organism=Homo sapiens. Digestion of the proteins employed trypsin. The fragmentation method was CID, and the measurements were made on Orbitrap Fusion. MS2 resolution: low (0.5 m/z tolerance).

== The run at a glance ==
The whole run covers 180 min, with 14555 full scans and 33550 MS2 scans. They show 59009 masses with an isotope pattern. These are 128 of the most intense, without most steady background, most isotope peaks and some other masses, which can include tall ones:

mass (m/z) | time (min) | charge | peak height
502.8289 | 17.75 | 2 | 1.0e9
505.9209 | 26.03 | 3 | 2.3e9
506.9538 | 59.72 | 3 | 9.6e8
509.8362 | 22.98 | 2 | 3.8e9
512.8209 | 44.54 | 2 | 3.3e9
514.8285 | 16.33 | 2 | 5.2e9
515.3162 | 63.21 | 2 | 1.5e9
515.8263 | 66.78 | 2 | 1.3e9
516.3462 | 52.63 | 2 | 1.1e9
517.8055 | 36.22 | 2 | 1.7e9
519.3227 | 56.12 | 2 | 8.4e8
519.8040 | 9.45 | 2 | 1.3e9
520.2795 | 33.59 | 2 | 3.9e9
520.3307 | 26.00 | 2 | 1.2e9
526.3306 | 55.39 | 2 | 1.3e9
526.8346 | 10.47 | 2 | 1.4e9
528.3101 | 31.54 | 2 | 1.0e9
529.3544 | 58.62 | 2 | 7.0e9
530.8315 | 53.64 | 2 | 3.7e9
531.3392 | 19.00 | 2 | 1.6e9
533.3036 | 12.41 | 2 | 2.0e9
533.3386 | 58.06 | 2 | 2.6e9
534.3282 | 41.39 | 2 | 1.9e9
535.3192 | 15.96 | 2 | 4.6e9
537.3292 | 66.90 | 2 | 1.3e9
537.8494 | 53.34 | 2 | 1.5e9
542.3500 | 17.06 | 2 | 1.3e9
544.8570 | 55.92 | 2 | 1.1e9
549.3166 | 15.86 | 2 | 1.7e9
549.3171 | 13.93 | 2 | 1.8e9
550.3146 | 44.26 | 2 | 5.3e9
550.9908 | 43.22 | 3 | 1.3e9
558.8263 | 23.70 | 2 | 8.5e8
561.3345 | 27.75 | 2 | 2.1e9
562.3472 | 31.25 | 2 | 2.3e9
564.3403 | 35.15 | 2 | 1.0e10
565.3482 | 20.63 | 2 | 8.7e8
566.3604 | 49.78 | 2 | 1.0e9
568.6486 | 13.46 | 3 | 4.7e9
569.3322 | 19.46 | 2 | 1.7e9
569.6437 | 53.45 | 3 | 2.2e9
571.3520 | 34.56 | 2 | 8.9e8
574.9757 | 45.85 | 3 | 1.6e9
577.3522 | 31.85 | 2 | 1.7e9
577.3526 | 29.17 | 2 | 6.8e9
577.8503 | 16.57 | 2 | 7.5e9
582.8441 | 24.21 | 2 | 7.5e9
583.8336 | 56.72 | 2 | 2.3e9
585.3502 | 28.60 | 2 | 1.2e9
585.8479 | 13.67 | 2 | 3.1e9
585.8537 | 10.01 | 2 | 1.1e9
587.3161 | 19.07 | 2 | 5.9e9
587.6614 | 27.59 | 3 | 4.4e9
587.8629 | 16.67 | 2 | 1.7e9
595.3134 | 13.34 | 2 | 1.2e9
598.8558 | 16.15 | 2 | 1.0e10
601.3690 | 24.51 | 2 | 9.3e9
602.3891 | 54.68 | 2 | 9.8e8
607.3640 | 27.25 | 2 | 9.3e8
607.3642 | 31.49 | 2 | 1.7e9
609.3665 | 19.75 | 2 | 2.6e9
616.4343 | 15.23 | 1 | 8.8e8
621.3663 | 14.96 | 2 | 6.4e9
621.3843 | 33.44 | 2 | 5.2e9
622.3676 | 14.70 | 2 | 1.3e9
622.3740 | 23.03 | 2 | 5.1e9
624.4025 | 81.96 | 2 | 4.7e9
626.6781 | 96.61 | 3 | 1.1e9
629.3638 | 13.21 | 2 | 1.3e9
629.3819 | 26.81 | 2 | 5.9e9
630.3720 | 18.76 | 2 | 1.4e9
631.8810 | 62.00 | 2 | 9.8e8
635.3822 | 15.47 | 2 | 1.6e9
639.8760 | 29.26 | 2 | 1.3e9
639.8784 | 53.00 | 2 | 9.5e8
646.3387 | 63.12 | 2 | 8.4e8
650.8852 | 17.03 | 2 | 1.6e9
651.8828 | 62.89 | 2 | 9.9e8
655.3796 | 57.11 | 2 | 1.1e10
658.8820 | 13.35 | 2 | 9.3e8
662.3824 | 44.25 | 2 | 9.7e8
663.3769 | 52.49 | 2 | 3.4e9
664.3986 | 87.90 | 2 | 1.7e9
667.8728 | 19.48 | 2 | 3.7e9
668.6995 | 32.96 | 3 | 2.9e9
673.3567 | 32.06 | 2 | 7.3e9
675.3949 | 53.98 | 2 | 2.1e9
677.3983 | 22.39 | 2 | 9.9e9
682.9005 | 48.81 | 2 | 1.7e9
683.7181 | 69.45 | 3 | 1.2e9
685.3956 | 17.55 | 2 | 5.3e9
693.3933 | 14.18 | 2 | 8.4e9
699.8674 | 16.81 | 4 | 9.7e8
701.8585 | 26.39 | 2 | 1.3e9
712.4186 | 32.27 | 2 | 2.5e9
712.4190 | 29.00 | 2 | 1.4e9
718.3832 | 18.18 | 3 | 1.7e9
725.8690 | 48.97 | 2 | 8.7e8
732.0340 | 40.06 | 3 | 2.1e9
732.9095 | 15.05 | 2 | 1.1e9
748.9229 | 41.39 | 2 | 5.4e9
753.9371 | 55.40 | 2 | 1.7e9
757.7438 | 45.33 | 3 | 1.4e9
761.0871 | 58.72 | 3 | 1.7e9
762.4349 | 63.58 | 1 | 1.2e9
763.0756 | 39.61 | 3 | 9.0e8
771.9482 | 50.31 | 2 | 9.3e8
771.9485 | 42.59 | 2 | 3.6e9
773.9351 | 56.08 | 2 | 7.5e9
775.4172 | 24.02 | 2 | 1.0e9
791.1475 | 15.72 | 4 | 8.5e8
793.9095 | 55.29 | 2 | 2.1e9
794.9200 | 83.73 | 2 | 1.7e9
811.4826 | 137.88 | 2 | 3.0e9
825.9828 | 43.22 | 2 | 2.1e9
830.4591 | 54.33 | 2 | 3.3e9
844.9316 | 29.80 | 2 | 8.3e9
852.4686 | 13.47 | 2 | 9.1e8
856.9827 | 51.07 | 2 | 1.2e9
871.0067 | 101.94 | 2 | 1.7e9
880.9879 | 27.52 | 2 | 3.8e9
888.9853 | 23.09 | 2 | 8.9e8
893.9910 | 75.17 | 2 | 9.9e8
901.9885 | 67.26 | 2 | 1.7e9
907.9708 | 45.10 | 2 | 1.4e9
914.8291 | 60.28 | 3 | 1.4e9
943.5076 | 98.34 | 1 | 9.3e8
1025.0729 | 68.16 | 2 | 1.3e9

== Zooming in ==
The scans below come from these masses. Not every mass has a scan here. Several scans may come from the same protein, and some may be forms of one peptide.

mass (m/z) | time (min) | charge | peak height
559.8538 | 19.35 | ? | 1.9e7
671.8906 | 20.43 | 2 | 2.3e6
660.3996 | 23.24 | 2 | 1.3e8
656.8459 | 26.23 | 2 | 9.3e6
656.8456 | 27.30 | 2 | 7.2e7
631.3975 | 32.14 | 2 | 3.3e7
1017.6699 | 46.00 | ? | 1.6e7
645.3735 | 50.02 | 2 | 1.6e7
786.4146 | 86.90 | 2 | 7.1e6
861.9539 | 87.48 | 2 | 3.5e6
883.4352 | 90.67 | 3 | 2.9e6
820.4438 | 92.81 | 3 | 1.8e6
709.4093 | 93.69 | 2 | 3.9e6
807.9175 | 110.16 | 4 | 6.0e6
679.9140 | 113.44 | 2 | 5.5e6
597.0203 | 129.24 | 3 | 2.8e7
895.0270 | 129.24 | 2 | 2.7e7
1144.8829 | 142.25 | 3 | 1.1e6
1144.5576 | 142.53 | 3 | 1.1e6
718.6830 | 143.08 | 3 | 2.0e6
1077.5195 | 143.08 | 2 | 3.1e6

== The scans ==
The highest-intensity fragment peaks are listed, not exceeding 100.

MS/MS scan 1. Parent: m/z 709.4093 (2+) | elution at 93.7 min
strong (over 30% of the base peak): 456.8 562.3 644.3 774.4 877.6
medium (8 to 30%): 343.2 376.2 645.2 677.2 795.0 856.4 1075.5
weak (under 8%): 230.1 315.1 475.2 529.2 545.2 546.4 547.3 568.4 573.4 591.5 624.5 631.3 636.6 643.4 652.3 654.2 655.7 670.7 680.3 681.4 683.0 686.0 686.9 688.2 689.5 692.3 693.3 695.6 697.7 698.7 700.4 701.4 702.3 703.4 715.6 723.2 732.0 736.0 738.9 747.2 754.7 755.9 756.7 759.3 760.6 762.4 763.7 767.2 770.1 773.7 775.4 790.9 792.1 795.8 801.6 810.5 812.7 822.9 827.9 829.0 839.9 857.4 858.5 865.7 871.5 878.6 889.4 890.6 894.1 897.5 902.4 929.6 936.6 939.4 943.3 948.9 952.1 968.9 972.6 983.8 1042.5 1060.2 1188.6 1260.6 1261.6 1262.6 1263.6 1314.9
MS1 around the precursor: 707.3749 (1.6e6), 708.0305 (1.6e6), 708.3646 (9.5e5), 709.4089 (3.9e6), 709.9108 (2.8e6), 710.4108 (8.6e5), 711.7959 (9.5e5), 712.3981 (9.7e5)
Top hit: (tmt)-IWDPDSVK(tmt)
Probability correct: 99%
From: Dihydropyrimidinase-related protein 2 (DPYSL2, Q16555)
Fragment annotation: {"315.1": "a1", "343.2": "b1", "376.2": "y1", "475.2": "y2", "529.2": "b2", "562.3": "y3", "644.3": "b3", "645.2": "b3 isotope", "677.2": "y4", "774.4": "y5", "775.4": "y5 isotope", "856.4": "b5", "857.4": "b5 isotope", "889.4": "y6", "890.6": "y6 isotope", "943.3": "b6", "1042.5": "b7", "1075.5": "y7"}

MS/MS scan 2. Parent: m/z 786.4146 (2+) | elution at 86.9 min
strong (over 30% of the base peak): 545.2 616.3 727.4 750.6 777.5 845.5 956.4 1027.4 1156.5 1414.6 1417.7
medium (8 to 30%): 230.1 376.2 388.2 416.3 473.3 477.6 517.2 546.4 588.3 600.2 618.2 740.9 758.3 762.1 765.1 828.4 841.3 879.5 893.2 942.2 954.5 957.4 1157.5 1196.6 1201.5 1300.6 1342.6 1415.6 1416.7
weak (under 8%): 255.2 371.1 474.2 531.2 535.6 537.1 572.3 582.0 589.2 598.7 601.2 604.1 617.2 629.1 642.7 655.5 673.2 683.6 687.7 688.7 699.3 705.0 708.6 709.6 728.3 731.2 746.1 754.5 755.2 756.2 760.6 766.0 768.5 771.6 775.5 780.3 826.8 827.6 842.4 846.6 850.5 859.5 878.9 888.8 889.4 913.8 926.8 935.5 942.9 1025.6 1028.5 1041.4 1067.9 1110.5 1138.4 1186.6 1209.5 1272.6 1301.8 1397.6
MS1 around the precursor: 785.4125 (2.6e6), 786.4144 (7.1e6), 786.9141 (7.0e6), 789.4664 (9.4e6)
Top hit: (tmt)-WEAPQISC(cam)VPR
Probability correct: 99%
From: Brevican core protein (BCAN, Q96GW7)
Fragment annotation: {"255.2": "y2-NH3", "371.1": "y3", "388.2": "a1", "416.3": "b1", "517.2": "a2", "531.2": "y4", "545.2": "b2", "546.4": "b2 isotope", "588.3": "a3", "600.2": "y5-H2O", "616.3": "b3", "617.2": "b3 isotope", "618.2": "y5", "777.5": "parent-H2O²⁺", "841.3": "b5", "859.5": "y7", "954.5": "b6", "956.4": "y8", "957.4": "y8 isotope", "1027.4": "y9", "1028.5": "y9 isotope", "1138.4": "y10-H2O", "1156.5": "y10", "1157.5": "y10 isotope", "1201.5": "b8", "1272.6": "a9", "1300.6": "b9", "1301.8": "b9 isotope", "1397.6": "b10"}

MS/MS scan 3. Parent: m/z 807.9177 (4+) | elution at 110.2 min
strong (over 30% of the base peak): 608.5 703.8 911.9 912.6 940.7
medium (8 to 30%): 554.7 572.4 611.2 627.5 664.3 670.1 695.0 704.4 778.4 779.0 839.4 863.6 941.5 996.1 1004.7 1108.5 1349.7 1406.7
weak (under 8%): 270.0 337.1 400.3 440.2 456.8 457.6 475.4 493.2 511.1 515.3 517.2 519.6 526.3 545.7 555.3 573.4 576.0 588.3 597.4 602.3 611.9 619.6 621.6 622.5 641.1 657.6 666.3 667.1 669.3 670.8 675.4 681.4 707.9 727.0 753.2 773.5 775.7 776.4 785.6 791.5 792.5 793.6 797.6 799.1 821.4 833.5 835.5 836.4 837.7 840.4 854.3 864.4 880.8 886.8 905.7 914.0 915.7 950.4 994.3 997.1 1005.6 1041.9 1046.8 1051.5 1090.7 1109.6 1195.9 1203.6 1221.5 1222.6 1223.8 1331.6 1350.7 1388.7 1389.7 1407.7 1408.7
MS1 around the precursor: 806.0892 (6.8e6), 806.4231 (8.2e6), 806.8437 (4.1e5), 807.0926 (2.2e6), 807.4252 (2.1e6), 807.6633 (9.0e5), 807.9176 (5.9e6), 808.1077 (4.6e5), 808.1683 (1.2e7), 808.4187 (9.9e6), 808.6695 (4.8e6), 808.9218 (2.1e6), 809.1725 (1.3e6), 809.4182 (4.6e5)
Top hit: unidentified

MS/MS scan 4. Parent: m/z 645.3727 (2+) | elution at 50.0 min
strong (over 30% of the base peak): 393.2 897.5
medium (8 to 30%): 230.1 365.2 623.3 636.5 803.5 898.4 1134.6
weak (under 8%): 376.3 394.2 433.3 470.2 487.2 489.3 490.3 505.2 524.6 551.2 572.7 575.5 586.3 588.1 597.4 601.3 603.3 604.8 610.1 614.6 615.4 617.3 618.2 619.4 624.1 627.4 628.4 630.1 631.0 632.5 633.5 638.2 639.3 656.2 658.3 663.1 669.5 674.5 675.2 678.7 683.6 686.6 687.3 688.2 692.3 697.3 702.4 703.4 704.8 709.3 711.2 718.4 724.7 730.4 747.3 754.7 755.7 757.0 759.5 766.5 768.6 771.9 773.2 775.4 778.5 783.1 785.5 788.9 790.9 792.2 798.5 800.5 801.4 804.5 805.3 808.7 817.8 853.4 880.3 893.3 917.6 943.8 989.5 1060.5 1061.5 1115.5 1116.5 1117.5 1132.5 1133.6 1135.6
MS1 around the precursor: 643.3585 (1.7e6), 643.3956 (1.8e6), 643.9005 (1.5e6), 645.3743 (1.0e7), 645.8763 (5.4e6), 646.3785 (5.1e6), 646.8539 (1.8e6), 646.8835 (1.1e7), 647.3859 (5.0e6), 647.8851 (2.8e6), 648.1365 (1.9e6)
Top hit: (tmt)-YPIVTPSQR
Probability correct: 99%
From: Brevican core protein (BCAN, Q96GW7)
Fragment annotation: {"365.2": "a1", "393.2": "b1", "394.2": "b1 isotope", "470.2": "y4-NH3", "487.2": "y4", "603.3": "b3", "636.5": "parent-H2O²⁺", "687.3": "y6", "702.4": "b4", "703.4": "b4 isotope", "803.5": "b5", "804.5": "b5 isotope", "897.5": "y8", "898.4": "y8 isotope", "1115.5": "b8", "1116.5": "b8 isotope"}

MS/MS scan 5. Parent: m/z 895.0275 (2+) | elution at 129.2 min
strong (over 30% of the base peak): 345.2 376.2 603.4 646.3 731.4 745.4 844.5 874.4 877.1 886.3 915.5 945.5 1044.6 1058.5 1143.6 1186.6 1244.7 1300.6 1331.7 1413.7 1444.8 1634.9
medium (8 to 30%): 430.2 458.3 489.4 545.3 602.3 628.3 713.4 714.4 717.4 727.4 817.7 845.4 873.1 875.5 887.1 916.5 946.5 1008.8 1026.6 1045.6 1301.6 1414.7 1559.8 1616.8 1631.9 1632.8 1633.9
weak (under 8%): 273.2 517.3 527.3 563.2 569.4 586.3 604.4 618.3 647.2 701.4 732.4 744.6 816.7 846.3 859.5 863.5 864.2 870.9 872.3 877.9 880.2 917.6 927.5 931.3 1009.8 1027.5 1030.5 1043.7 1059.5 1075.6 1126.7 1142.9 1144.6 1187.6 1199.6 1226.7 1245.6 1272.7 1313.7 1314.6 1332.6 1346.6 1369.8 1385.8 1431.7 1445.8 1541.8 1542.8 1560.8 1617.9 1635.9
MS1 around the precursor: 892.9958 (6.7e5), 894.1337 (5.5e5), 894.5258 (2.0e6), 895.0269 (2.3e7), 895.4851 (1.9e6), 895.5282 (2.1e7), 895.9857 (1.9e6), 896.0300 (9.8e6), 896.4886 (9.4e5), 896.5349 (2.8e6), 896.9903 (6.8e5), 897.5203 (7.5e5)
Top hit: (tmt)-DLSTVEALQNLK(tmt)
Probability correct: 99%
From: Acidic leucine-rich nuclear phosphoprotein 32 family member E (ANP32E, Q9BTT0)
Fragment annotation: {"345.2": "b1", "376.2": "y1", "430.2": "a2", "458.3": "b2", "489.4": "y2", "517.3": "a3", "527.3": "b3-H2O", "545.3": "b3", "586.3": "y3-NH3", "603.4": "y3", "604.4": "y3 isotope", "618.3": "a4", "628.3": "b4-H2O", "646.3": "b4", "647.2": "b4 isotope", "713.4": "y4-H2O", "714.4": "y4-NH3", "717.4": "a5", "727.4": "b5-H2O", "731.4": "y4", "732.4": "y4 isotope", "745.4": "b5", "844.5": "y5", "845.4": "y5 isotope", "874.4": "b6", "875.5": "b6 isotope", "886.3": "parent-H2O²⁺", "915.5": "y6", "916.5": "y6 isotope", "927.5": "b7-H2O", "945.5": "b7", "946.5": "b7 isotope", "1026.6": "y7-H2O", "1044.6": "y7", "1045.6": "y7 isotope", "1058.5": "b8", "1059.5": "b8 isotope", "1126.7": "y8-NH3", "1143.6": "y8", "1144.6": "y8 isotope", "1186.6": "b9", "1187.6": "b9 isotope", "1226.7": "y9-H2O", "1244.7": "y9", "1245.6": "y9 isotope", "1272.7": "a10", "1300.6": "b10", "1301.6": "b10 isotope", "1313.7": "y10-H2O", "1331.7": "y10", "1332.6": "y10 isotope", "1385.8": "a11", "1413.7": "b11", "1414.7": "b11 isotope", "1444.8": "y11", "1445.8": "y11 isotope"}

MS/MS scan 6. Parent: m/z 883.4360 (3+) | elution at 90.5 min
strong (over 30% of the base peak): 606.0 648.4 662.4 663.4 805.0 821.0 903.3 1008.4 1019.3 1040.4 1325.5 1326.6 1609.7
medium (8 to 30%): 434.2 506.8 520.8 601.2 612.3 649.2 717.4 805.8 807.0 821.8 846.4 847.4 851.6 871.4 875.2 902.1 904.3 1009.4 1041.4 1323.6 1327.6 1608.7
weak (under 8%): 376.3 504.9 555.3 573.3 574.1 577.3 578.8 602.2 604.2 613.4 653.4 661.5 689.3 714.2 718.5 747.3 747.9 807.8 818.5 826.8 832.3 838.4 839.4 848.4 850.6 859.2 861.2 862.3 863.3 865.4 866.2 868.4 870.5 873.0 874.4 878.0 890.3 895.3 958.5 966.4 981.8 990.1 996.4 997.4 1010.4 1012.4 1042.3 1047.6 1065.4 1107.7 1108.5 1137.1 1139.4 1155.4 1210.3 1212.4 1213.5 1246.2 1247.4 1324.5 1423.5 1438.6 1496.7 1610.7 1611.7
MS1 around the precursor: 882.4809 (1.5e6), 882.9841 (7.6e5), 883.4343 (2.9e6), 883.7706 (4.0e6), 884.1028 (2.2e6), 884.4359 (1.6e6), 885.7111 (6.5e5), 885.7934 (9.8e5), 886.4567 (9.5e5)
Top hit: (tmt)-GFP(ox)GLEGHP(ox)GLP(ox)GFP(ox)GPEGP(ox)P(ox)GPR
Probability correct: 35%
Lower-ranked matches: (tmt)-GFP(ox)GLEGHP(ox)GLP(ox)GFP(ox)GPEGPP(ox)GP(ox)R, probability 35%
The doubt is over which residue is modified.
From: Collagen alpha-5(IV) chain (COL4A5, P29400), if the peptide is right
Fragment annotation (top candidate): {"434.2": "b2", "520.8": "b8²⁺", "555.3": "y5", "604.2": "b4", "606.0": "b10²⁺", "612.3": "y6", "613.4": "y6 isotope", "662.4": "b11²⁺", "717.4": "b5", "718.5": "b5 isotope", "747.3": "b13²⁺", "805.0": "y16²⁺", "821.0": "b14²⁺", "838.4": "y8", "846.4": "b6", "847.4": "b6 isotope", "895.3": "y9", "902.1": "y18²⁺", "903.3": "b7", "904.3": "b7 isotope", "966.4": "y19²⁺", "1008.4": "y10", "1009.4": "y10 isotope", "1019.3": "b18²⁺", "1040.4": "b8", "1041.4": "b8 isotope", "1047.6": "b19²⁺", "1155.4": "y11", "1212.4": "y12", "1213.5": "y12 isotope", "1323.6": "b11", "1324.5": "b11 isotope", "1325.5": "y13", "1326.6": "y13 isotope", "1438.6": "y14", "1608.7": "y16", "1609.7": "y16 isotope"}

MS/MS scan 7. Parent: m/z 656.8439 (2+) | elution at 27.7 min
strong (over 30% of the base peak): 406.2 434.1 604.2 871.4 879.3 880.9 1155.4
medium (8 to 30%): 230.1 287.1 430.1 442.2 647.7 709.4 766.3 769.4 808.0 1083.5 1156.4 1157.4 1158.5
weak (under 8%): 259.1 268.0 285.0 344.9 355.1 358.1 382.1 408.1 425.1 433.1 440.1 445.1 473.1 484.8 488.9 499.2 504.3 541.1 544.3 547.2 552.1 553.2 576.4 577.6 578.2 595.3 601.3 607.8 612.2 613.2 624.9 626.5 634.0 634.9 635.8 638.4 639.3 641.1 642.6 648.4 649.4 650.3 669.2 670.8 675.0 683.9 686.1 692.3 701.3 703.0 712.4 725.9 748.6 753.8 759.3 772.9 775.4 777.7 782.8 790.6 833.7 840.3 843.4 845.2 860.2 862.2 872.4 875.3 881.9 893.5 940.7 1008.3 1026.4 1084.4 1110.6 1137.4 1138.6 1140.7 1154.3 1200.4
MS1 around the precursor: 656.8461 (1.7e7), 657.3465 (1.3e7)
Top hit: (tmt)-GFP(ox)GPP(ox)GPP(ox)GR
Probability correct: 75%
From: Collagen alpha-5(IV) chain (COL4A5, P29400), if the peptide is right
Fragment annotation: {"259.1": "a1", "287.1": "b1", "406.2": "a2", "434.1": "b2", "442.2": "y4", "499.2": "y5", "547.2": "b3", "604.2": "b4", "612.2": "y6", "613.2": "y6 isotope", "647.7": "parent-H2O²⁺", "692.3": "y7-NH3", "701.3": "b5", "709.4": "y7", "766.3": "y8", "871.4": "b7", "872.4": "b7 isotope", "879.3": "y9", "1026.4": "y10", "1138.6": "b10"}

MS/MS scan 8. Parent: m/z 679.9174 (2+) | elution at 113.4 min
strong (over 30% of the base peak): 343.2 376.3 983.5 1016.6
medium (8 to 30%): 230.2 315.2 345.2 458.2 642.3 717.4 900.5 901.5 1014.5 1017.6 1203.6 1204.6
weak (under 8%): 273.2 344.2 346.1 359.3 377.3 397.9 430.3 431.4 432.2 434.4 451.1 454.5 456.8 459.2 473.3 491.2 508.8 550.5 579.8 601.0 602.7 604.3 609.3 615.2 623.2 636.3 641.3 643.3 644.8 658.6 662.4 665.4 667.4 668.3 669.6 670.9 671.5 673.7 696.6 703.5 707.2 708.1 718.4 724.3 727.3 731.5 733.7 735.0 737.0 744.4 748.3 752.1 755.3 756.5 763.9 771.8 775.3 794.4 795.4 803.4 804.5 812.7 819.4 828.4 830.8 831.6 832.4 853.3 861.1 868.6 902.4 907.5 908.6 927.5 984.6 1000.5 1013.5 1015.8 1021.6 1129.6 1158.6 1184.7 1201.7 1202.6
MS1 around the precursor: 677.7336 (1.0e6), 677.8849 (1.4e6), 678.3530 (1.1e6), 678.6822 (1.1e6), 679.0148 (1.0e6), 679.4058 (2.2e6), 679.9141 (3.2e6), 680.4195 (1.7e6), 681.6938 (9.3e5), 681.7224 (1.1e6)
Top hit: (tmt)-IPSDLLDK(tmt)
Probability correct: 99%
From: GRB10-interacting GYF protein 2 (GIGYF2, Q6Y7W6)
Fragment annotation: {"315.2": "a1", "343.2": "b1", "376.3": "y1", "377.3": "y1 isotope", "473.3": "y2-H2O", "491.2": "y2", "604.3": "y3", "642.3": "b4", "643.3": "b4 isotope", "717.4": "y4", "718.4": "y4 isotope", "755.3": "b5", "832.4": "y5", "868.6": "b6", "901.5": "y6-H2O", "983.5": "b7", "984.6": "b7 isotope", "1016.6": "y7", "1017.6": "y7 isotope"}

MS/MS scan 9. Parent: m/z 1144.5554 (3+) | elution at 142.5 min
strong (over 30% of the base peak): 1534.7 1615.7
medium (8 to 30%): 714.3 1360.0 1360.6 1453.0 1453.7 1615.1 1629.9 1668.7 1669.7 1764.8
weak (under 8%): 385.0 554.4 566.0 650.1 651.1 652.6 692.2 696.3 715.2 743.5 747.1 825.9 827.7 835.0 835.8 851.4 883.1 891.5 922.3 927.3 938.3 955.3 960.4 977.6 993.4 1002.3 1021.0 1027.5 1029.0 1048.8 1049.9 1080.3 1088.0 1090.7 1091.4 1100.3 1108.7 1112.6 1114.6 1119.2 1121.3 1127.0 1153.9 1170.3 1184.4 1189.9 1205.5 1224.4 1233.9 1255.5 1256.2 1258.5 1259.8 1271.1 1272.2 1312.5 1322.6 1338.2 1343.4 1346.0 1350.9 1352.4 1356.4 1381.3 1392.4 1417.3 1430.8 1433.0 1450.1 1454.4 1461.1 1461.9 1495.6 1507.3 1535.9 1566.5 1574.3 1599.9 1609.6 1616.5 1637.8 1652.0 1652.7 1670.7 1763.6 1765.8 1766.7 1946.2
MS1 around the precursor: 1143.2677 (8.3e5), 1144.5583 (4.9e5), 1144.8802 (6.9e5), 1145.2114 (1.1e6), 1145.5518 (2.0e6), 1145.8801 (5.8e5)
Top hit: (tmt)-AAMFPETLDEGMQIPSTQFDAAHPTNVQR
Probability correct: 99%
From: Catenin beta-1 (CTNNB1, P35222)
Fragment annotation: {"650.1": "b4", "714.3": "y6", "715.2": "y6 isotope", "835.0": "y15²⁺", "851.4": "y7", "891.5": "y16²⁺", "977.6": "b7", "993.4": "y9", "1091.4": "y10-NH3", "1108.7": "y10", "1205.5": "b9", "1360.0": "b23²⁺", "1668.7": "y15", "1764.8": "y16-NH3", "1765.8": "y16-NH3 isotope"}

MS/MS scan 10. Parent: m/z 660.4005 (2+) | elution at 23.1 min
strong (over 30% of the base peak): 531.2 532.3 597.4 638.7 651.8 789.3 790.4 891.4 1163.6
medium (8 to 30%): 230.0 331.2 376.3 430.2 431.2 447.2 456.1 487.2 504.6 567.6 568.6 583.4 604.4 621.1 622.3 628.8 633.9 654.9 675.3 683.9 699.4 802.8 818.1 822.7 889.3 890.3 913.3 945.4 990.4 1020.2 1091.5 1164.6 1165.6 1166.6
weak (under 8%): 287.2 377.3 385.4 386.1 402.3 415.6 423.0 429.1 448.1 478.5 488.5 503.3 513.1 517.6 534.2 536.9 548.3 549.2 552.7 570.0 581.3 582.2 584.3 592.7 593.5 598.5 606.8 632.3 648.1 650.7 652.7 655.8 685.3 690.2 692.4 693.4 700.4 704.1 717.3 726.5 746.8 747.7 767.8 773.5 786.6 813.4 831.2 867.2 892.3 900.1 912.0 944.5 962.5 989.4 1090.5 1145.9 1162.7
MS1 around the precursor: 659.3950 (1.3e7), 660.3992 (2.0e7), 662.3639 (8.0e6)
Top hit: (tmt)-TVTPASSAK(tmt)
Probability correct: 99%
From: Dihydropyrimidinase-related protein 2 (DPYSL2, Q16555)
Fragment annotation: {"331.2": "b1", "376.3": "y1", "377.3": "y1 isotope", "402.3": "a2", "430.2": "b2", "447.2": "y2", "503.3": "a3", "513.1": "b3-H2O", "531.2": "b3", "534.2": "y3", "621.1": "y4", "651.8": "parent-H2O²⁺", "675.3": "y5-NH3", "692.4": "y5", "699.4": "b5", "789.3": "y6", "944.5": "b8", "989.4": "y8"}

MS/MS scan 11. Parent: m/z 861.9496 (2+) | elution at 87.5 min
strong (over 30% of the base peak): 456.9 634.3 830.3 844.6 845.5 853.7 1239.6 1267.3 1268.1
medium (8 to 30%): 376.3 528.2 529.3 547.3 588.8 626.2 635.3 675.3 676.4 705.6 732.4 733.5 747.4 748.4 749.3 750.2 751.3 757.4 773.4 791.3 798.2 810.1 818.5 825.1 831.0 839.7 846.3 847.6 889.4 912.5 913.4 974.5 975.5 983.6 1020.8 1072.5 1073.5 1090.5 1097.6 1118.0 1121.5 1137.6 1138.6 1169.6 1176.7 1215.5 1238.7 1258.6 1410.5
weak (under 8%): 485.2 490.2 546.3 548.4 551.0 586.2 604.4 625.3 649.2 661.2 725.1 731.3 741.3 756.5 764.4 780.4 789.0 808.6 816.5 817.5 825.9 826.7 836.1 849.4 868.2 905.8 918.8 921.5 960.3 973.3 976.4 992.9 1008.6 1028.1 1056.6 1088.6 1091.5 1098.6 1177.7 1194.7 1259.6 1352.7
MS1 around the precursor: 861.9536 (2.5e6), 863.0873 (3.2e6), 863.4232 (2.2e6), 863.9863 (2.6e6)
Top hit: C(cam)PNLTYLNLSGNK(tmt)
Probability correct: 90%
From: Acidic leucine-rich nuclear phosphoprotein 32 family member E (ANP32E, Q9BTT0)
Fragment annotation: {"376.3": "y1", "485.2": "b4", "490.2": "y2", "529.3": "y3-H2O", "547.3": "y3", "548.4": "y3 isotope", "586.2": "b5", "634.3": "y4", "635.3": "y4 isotope", "676.4": "y10²⁺", "731.3": "b6-H2O", "733.5": "y11²⁺", "747.4": "y5", "974.5": "y7", "1072.5": "b9-NH3", "1137.6": "y8", "1215.5": "b11-H2O", "1238.7": "y9"}

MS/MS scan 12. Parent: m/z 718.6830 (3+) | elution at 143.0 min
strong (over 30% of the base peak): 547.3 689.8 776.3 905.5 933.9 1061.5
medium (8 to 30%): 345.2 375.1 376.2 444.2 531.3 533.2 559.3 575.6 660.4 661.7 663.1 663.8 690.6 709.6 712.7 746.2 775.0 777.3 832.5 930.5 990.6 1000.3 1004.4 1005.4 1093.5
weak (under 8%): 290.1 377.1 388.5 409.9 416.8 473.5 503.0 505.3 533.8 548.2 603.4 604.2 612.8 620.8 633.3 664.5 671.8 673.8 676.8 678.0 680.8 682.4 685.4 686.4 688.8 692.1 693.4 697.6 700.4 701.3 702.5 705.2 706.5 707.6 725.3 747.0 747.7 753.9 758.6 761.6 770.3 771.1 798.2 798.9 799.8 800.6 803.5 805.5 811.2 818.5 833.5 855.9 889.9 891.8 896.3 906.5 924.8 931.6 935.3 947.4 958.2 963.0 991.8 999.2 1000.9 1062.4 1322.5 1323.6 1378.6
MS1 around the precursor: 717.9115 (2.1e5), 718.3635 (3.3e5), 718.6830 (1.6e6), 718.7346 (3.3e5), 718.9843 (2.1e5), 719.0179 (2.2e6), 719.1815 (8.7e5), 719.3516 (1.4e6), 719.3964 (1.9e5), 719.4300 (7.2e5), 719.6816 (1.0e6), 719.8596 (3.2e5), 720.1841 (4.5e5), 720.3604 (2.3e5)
Top hit: (tmt)-C(cam)LC(cam)LPGYGGDLC(cam)DVGLR
Probability correct: 99%
From: Brevican core protein (BCAN, Q96GW7)
Fragment annotation: {"345.2": "y3", "444.2": "y4", "531.3": "y10²⁺", "547.3": "b7²⁺", "559.3": "y5", "575.6": "b8²⁺", "612.8": "y11²⁺", "661.7": "b10²⁺", "689.8": "y13²⁺", "701.3": "y6-H2O", "709.6": "b11-H2O²⁺", "712.7": "parent-H2O³⁺", "746.2": "y14²⁺", "776.3": "b4", "777.3": "b4 isotope", "832.5": "y7", "833.5": "y7 isotope", "905.5": "b14²⁺", "930.5": "b6", "931.6": "b6 isotope", "933.9": "b15²⁺", "947.4": "y8", "990.6": "b16²⁺", "1004.4": "y9", "1005.4": "y9 isotope", "1061.5": "y10", "1062.4": "y10 isotope", "1093.5": "b7", "1322.5": "b10", "1323.6": "b10 isotope", "1378.6": "y13"}

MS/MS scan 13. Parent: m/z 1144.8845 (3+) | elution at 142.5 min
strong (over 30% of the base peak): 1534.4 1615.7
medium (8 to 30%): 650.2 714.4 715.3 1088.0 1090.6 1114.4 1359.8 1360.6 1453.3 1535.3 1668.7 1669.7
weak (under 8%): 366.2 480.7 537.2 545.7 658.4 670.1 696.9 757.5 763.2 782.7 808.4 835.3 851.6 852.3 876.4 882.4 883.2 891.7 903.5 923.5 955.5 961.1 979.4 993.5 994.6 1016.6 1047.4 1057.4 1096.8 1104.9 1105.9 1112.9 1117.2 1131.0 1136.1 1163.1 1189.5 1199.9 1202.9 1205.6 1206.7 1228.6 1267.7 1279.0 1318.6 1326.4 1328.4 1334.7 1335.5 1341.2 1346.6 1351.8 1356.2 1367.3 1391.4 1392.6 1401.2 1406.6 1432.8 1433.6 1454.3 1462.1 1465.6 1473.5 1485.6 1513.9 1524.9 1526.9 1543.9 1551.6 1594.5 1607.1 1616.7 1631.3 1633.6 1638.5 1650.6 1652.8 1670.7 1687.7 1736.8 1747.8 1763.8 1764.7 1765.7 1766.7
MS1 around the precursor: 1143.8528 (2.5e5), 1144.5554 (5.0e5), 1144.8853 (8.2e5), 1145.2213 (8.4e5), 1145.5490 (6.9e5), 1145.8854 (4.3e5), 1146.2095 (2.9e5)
Top hit: (tmt)-AAMFPETLDEGMQIPSTQFDAAHPTN(deam)VQR
Probability correct: 50%
Lower-ranked matches: (tmt)-AAMFPETLDEGMQIPSTQFDAAHPTNVQ(deam)R, probability 35%; (tmt)-AAMFPETLDEGMQIPSTQ(deam)FDAAHPTNVQR, probability 10%
The doubt is over which residue is modified.
From: Catenin beta-1 (CTNNB1, P35222)
Fragment annotation (top candidate): {"650.2": "b4", "852.3": "y7", "876.4": "b6", "882.4": "b14²⁺", "923.5": "y8", "1090.6": "b8", "1114.4": "y20²⁺", "1205.6": "b9", "1206.7": "b9 isotope", "1228.6": "y22²⁺", "1279.0": "y23²⁺", "1359.8": "b23²⁺", "1465.6": "y26²⁺", "1485.6": "y13", "1669.7": "y15", "1670.7": "y15 isotope", "1763.8": "b14"}

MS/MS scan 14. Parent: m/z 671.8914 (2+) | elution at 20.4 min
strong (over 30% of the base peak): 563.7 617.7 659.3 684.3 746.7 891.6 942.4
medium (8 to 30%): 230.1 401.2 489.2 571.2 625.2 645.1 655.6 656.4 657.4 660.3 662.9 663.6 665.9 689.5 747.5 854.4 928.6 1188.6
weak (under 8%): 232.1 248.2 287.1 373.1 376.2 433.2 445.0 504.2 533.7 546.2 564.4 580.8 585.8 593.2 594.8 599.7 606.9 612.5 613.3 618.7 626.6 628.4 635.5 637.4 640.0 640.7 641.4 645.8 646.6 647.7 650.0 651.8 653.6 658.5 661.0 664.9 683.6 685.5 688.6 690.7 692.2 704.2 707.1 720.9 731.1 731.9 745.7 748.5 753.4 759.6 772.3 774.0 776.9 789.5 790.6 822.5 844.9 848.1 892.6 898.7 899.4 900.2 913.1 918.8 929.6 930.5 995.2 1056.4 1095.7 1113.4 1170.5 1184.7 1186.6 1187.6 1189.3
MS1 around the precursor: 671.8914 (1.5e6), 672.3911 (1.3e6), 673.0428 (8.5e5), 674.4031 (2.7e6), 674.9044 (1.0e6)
Top hit: (tmt)-GNP(ox)GLP(ox)GP(ox)K(tmt)
Probability correct: 75%
From: Collagen alpha-5(IV) chain (COL4A5, P29400) (or a close relative), if the peptide is right
Fragment annotation: {"287.1": "b1", "373.1": "a2", "376.2": "y1", "401.2": "b2", "489.2": "y2", "571.2": "b4", "656.4": "a5", "659.3": "y4", "660.3": "y4 isotope", "662.9": "parent-H2O²⁺", "663.6": "parent-NH3²⁺", "684.3": "b5", "685.5": "b5 isotope", "854.4": "b7", "942.4": "y7", "1056.4": "y8"}

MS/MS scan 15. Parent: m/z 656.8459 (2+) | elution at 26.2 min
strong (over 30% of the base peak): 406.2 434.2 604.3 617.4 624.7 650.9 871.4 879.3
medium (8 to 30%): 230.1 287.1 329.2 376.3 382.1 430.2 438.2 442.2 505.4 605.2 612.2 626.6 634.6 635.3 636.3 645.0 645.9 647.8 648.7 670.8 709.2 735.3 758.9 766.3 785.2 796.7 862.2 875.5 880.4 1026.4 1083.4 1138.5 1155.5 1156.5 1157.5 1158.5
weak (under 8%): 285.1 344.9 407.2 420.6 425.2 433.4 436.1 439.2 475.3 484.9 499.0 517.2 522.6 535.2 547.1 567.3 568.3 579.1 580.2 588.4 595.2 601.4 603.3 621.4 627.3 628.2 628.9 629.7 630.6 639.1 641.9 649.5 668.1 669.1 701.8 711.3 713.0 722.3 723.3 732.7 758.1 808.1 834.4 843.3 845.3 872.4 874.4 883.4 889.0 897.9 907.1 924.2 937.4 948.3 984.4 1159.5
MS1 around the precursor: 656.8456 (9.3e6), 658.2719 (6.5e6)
Top hit: (tmt)-GFP(ox)GPP(ox)GPP(ox)GR
Probability correct: 55%
Lower-ranked matches: (tmt)-GFP(ox)GPP(ox)GP(ox)PGR, probability 20%
The doubt is over which residue is modified.
From: Collagen alpha-5(IV) chain (COL4A5, P29400), if the peptide is right
Fragment annotation (top candidate): {"287.1": "b1", "406.2": "a2", "425.2": "y4-NH3", "434.2": "b2", "442.2": "y4", "595.2": "y6-NH3", "604.3": "b4", "605.2": "b4 isotope", "612.2": "y6", "647.8": "parent-H2O²⁺", "709.2": "y7", "766.3": "y8", "871.4": "b7", "872.4": "b7 isotope", "879.3": "y9", "880.4": "y9 isotope", "1026.4": "y10", "1138.5": "b10"}

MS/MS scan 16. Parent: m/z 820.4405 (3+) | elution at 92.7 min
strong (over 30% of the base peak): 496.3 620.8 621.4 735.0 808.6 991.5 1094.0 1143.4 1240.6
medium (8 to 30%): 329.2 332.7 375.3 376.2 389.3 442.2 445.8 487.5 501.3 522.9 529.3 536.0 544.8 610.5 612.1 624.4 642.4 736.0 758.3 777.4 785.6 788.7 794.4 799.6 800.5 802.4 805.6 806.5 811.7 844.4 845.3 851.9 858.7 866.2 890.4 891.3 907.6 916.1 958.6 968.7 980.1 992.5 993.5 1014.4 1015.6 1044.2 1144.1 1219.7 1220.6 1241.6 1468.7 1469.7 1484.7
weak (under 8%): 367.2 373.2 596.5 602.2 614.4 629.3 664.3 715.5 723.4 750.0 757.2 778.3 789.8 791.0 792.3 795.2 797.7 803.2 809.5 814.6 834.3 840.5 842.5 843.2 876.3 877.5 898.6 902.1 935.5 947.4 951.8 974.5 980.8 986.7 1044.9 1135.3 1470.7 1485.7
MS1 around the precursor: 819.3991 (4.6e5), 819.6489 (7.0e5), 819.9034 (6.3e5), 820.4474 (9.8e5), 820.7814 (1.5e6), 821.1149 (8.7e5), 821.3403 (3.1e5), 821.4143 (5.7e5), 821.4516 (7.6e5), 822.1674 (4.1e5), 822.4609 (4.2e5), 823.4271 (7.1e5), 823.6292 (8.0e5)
Top hit: (tmt)-HPEAILTPMPEGLSQQQVVR
Probability correct: 90%
From: Rho guanine nucleotide exchange factor 10 (ARHGEF10, O15013)
Fragment annotation: {"332.7": "b4²⁺", "367.2": "b1", "373.2": "y3", "389.3": "b5²⁺", "445.8": "b6²⁺", "496.3": "b7²⁺", "501.3": "y4", "544.8": "b8²⁺", "610.5": "b9²⁺", "620.8": "y11²⁺", "629.3": "y5", "664.3": "b4", "723.4": "b11²⁺", "735.0": "y13²⁺", "777.4": "b5", "785.6": "y14²⁺", "799.6": "b13-H2O²⁺", "808.6": "b13²⁺", "844.4": "y7", "845.3": "y7 isotope", "851.9": "b14²⁺", "890.4": "b6", "891.3": "b6 isotope", "898.6": "y16²⁺", "916.1": "b15²⁺", "980.1": "b16²⁺", "991.5": "b7", "992.5": "b7 isotope", "1014.4": "y9", "1044.2": "b17²⁺", "1094.0": "b18²⁺", "1143.4": "b19²⁺", "1219.7": "b9", "1220.6": "b9 isotope", "1240.6": "y11", "1241.6": "y11 isotope", "1468.7": "y13", "1469.7": "y13 isotope", "1484.7": "b12-H2O", "1485.7": "b12-H2O isotope"}

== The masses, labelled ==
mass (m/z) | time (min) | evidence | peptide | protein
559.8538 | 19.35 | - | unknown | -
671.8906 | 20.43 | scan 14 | (tmt)-GNP(ox)GLP(ox)GP(ox)K(tmt) (uncertain) | COL4A5 (or a close relative), if the peptide is right
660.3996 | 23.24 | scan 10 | (tmt)-TVTPASSAK(tmt) | DPYSL2
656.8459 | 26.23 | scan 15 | (tmt)-GFP(ox)GPP(ox)GPP(ox)GR (uncertain) | COL4A5, if the peptide is right
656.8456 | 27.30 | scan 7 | (tmt)-GFP(ox)GPP(ox)GPP(ox)GR (uncertain) | COL4A5, if the peptide is right
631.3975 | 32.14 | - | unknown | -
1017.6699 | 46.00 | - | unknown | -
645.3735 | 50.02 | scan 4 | (tmt)-YPIVTPSQR | BCAN
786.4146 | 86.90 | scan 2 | (tmt)-WEAPQISC(cam)VPR | BCAN
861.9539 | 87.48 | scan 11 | C(cam)PNLTYLNLSGNK(tmt) | ANP32E
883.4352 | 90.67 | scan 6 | (tmt)-GFP(ox)GLEGHP(ox)GLP(ox)GFP(ox)GPEGP(ox)P(ox)GPR (only a guess) | COL4A5, if the peptide is right
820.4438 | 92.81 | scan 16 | (tmt)-HPEAILTPMPEGLSQQQVVR | ARHGEF10
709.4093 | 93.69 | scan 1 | (tmt)-IWDPDSVK(tmt) | DPYSL2
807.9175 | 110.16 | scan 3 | unknown | -
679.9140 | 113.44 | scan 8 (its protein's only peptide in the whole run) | (tmt)-IPSDLLDK(tmt) | GIGYF2 (rests on one peptide)
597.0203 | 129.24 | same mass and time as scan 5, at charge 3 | (tmt)-DLSTVEALQNLK(tmt) | ANP32E
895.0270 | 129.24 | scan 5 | (tmt)-DLSTVEALQNLK(tmt) | ANP32E
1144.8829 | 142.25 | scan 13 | (tmt)-AAMFPETLDEGMQIPSTQFDAAHPTN(deam)VQR (site uncertain) | CTNNB1
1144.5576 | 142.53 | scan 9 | (tmt)-AAMFPETLDEGMQIPSTQFDAAHPTNVQR | CTNNB1
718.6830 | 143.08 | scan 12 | (tmt)-C(cam)LC(cam)LPGYGGDLC(cam)DVGLR | BCAN
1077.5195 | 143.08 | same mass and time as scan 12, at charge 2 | (tmt)-C(cam)LC(cam)LPGYGGDLC(cam)DVGLR | BCAN

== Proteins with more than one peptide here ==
- Scans 1 and 10: 2 peptides of Dihydropyrimidinase-related protein 2 (DPYSL2, Q16555). These scans cover residues 411-418 and 512-520 of its 572 residues.
- Scans 2, 4 and 12: 3 peptides of Brevican core protein (BCAN, Q96GW7). These scans cover residues 313-321, 670-686 and 864-874 of its 911 residues.
- Scans 5 and 11: 2 peptides of Acidic leucine-rich nuclear phosphoprotein 32 family member E (ANP32E, Q9BTT0). These scans cover residues 87-99 and 102-113 of its 268 residues.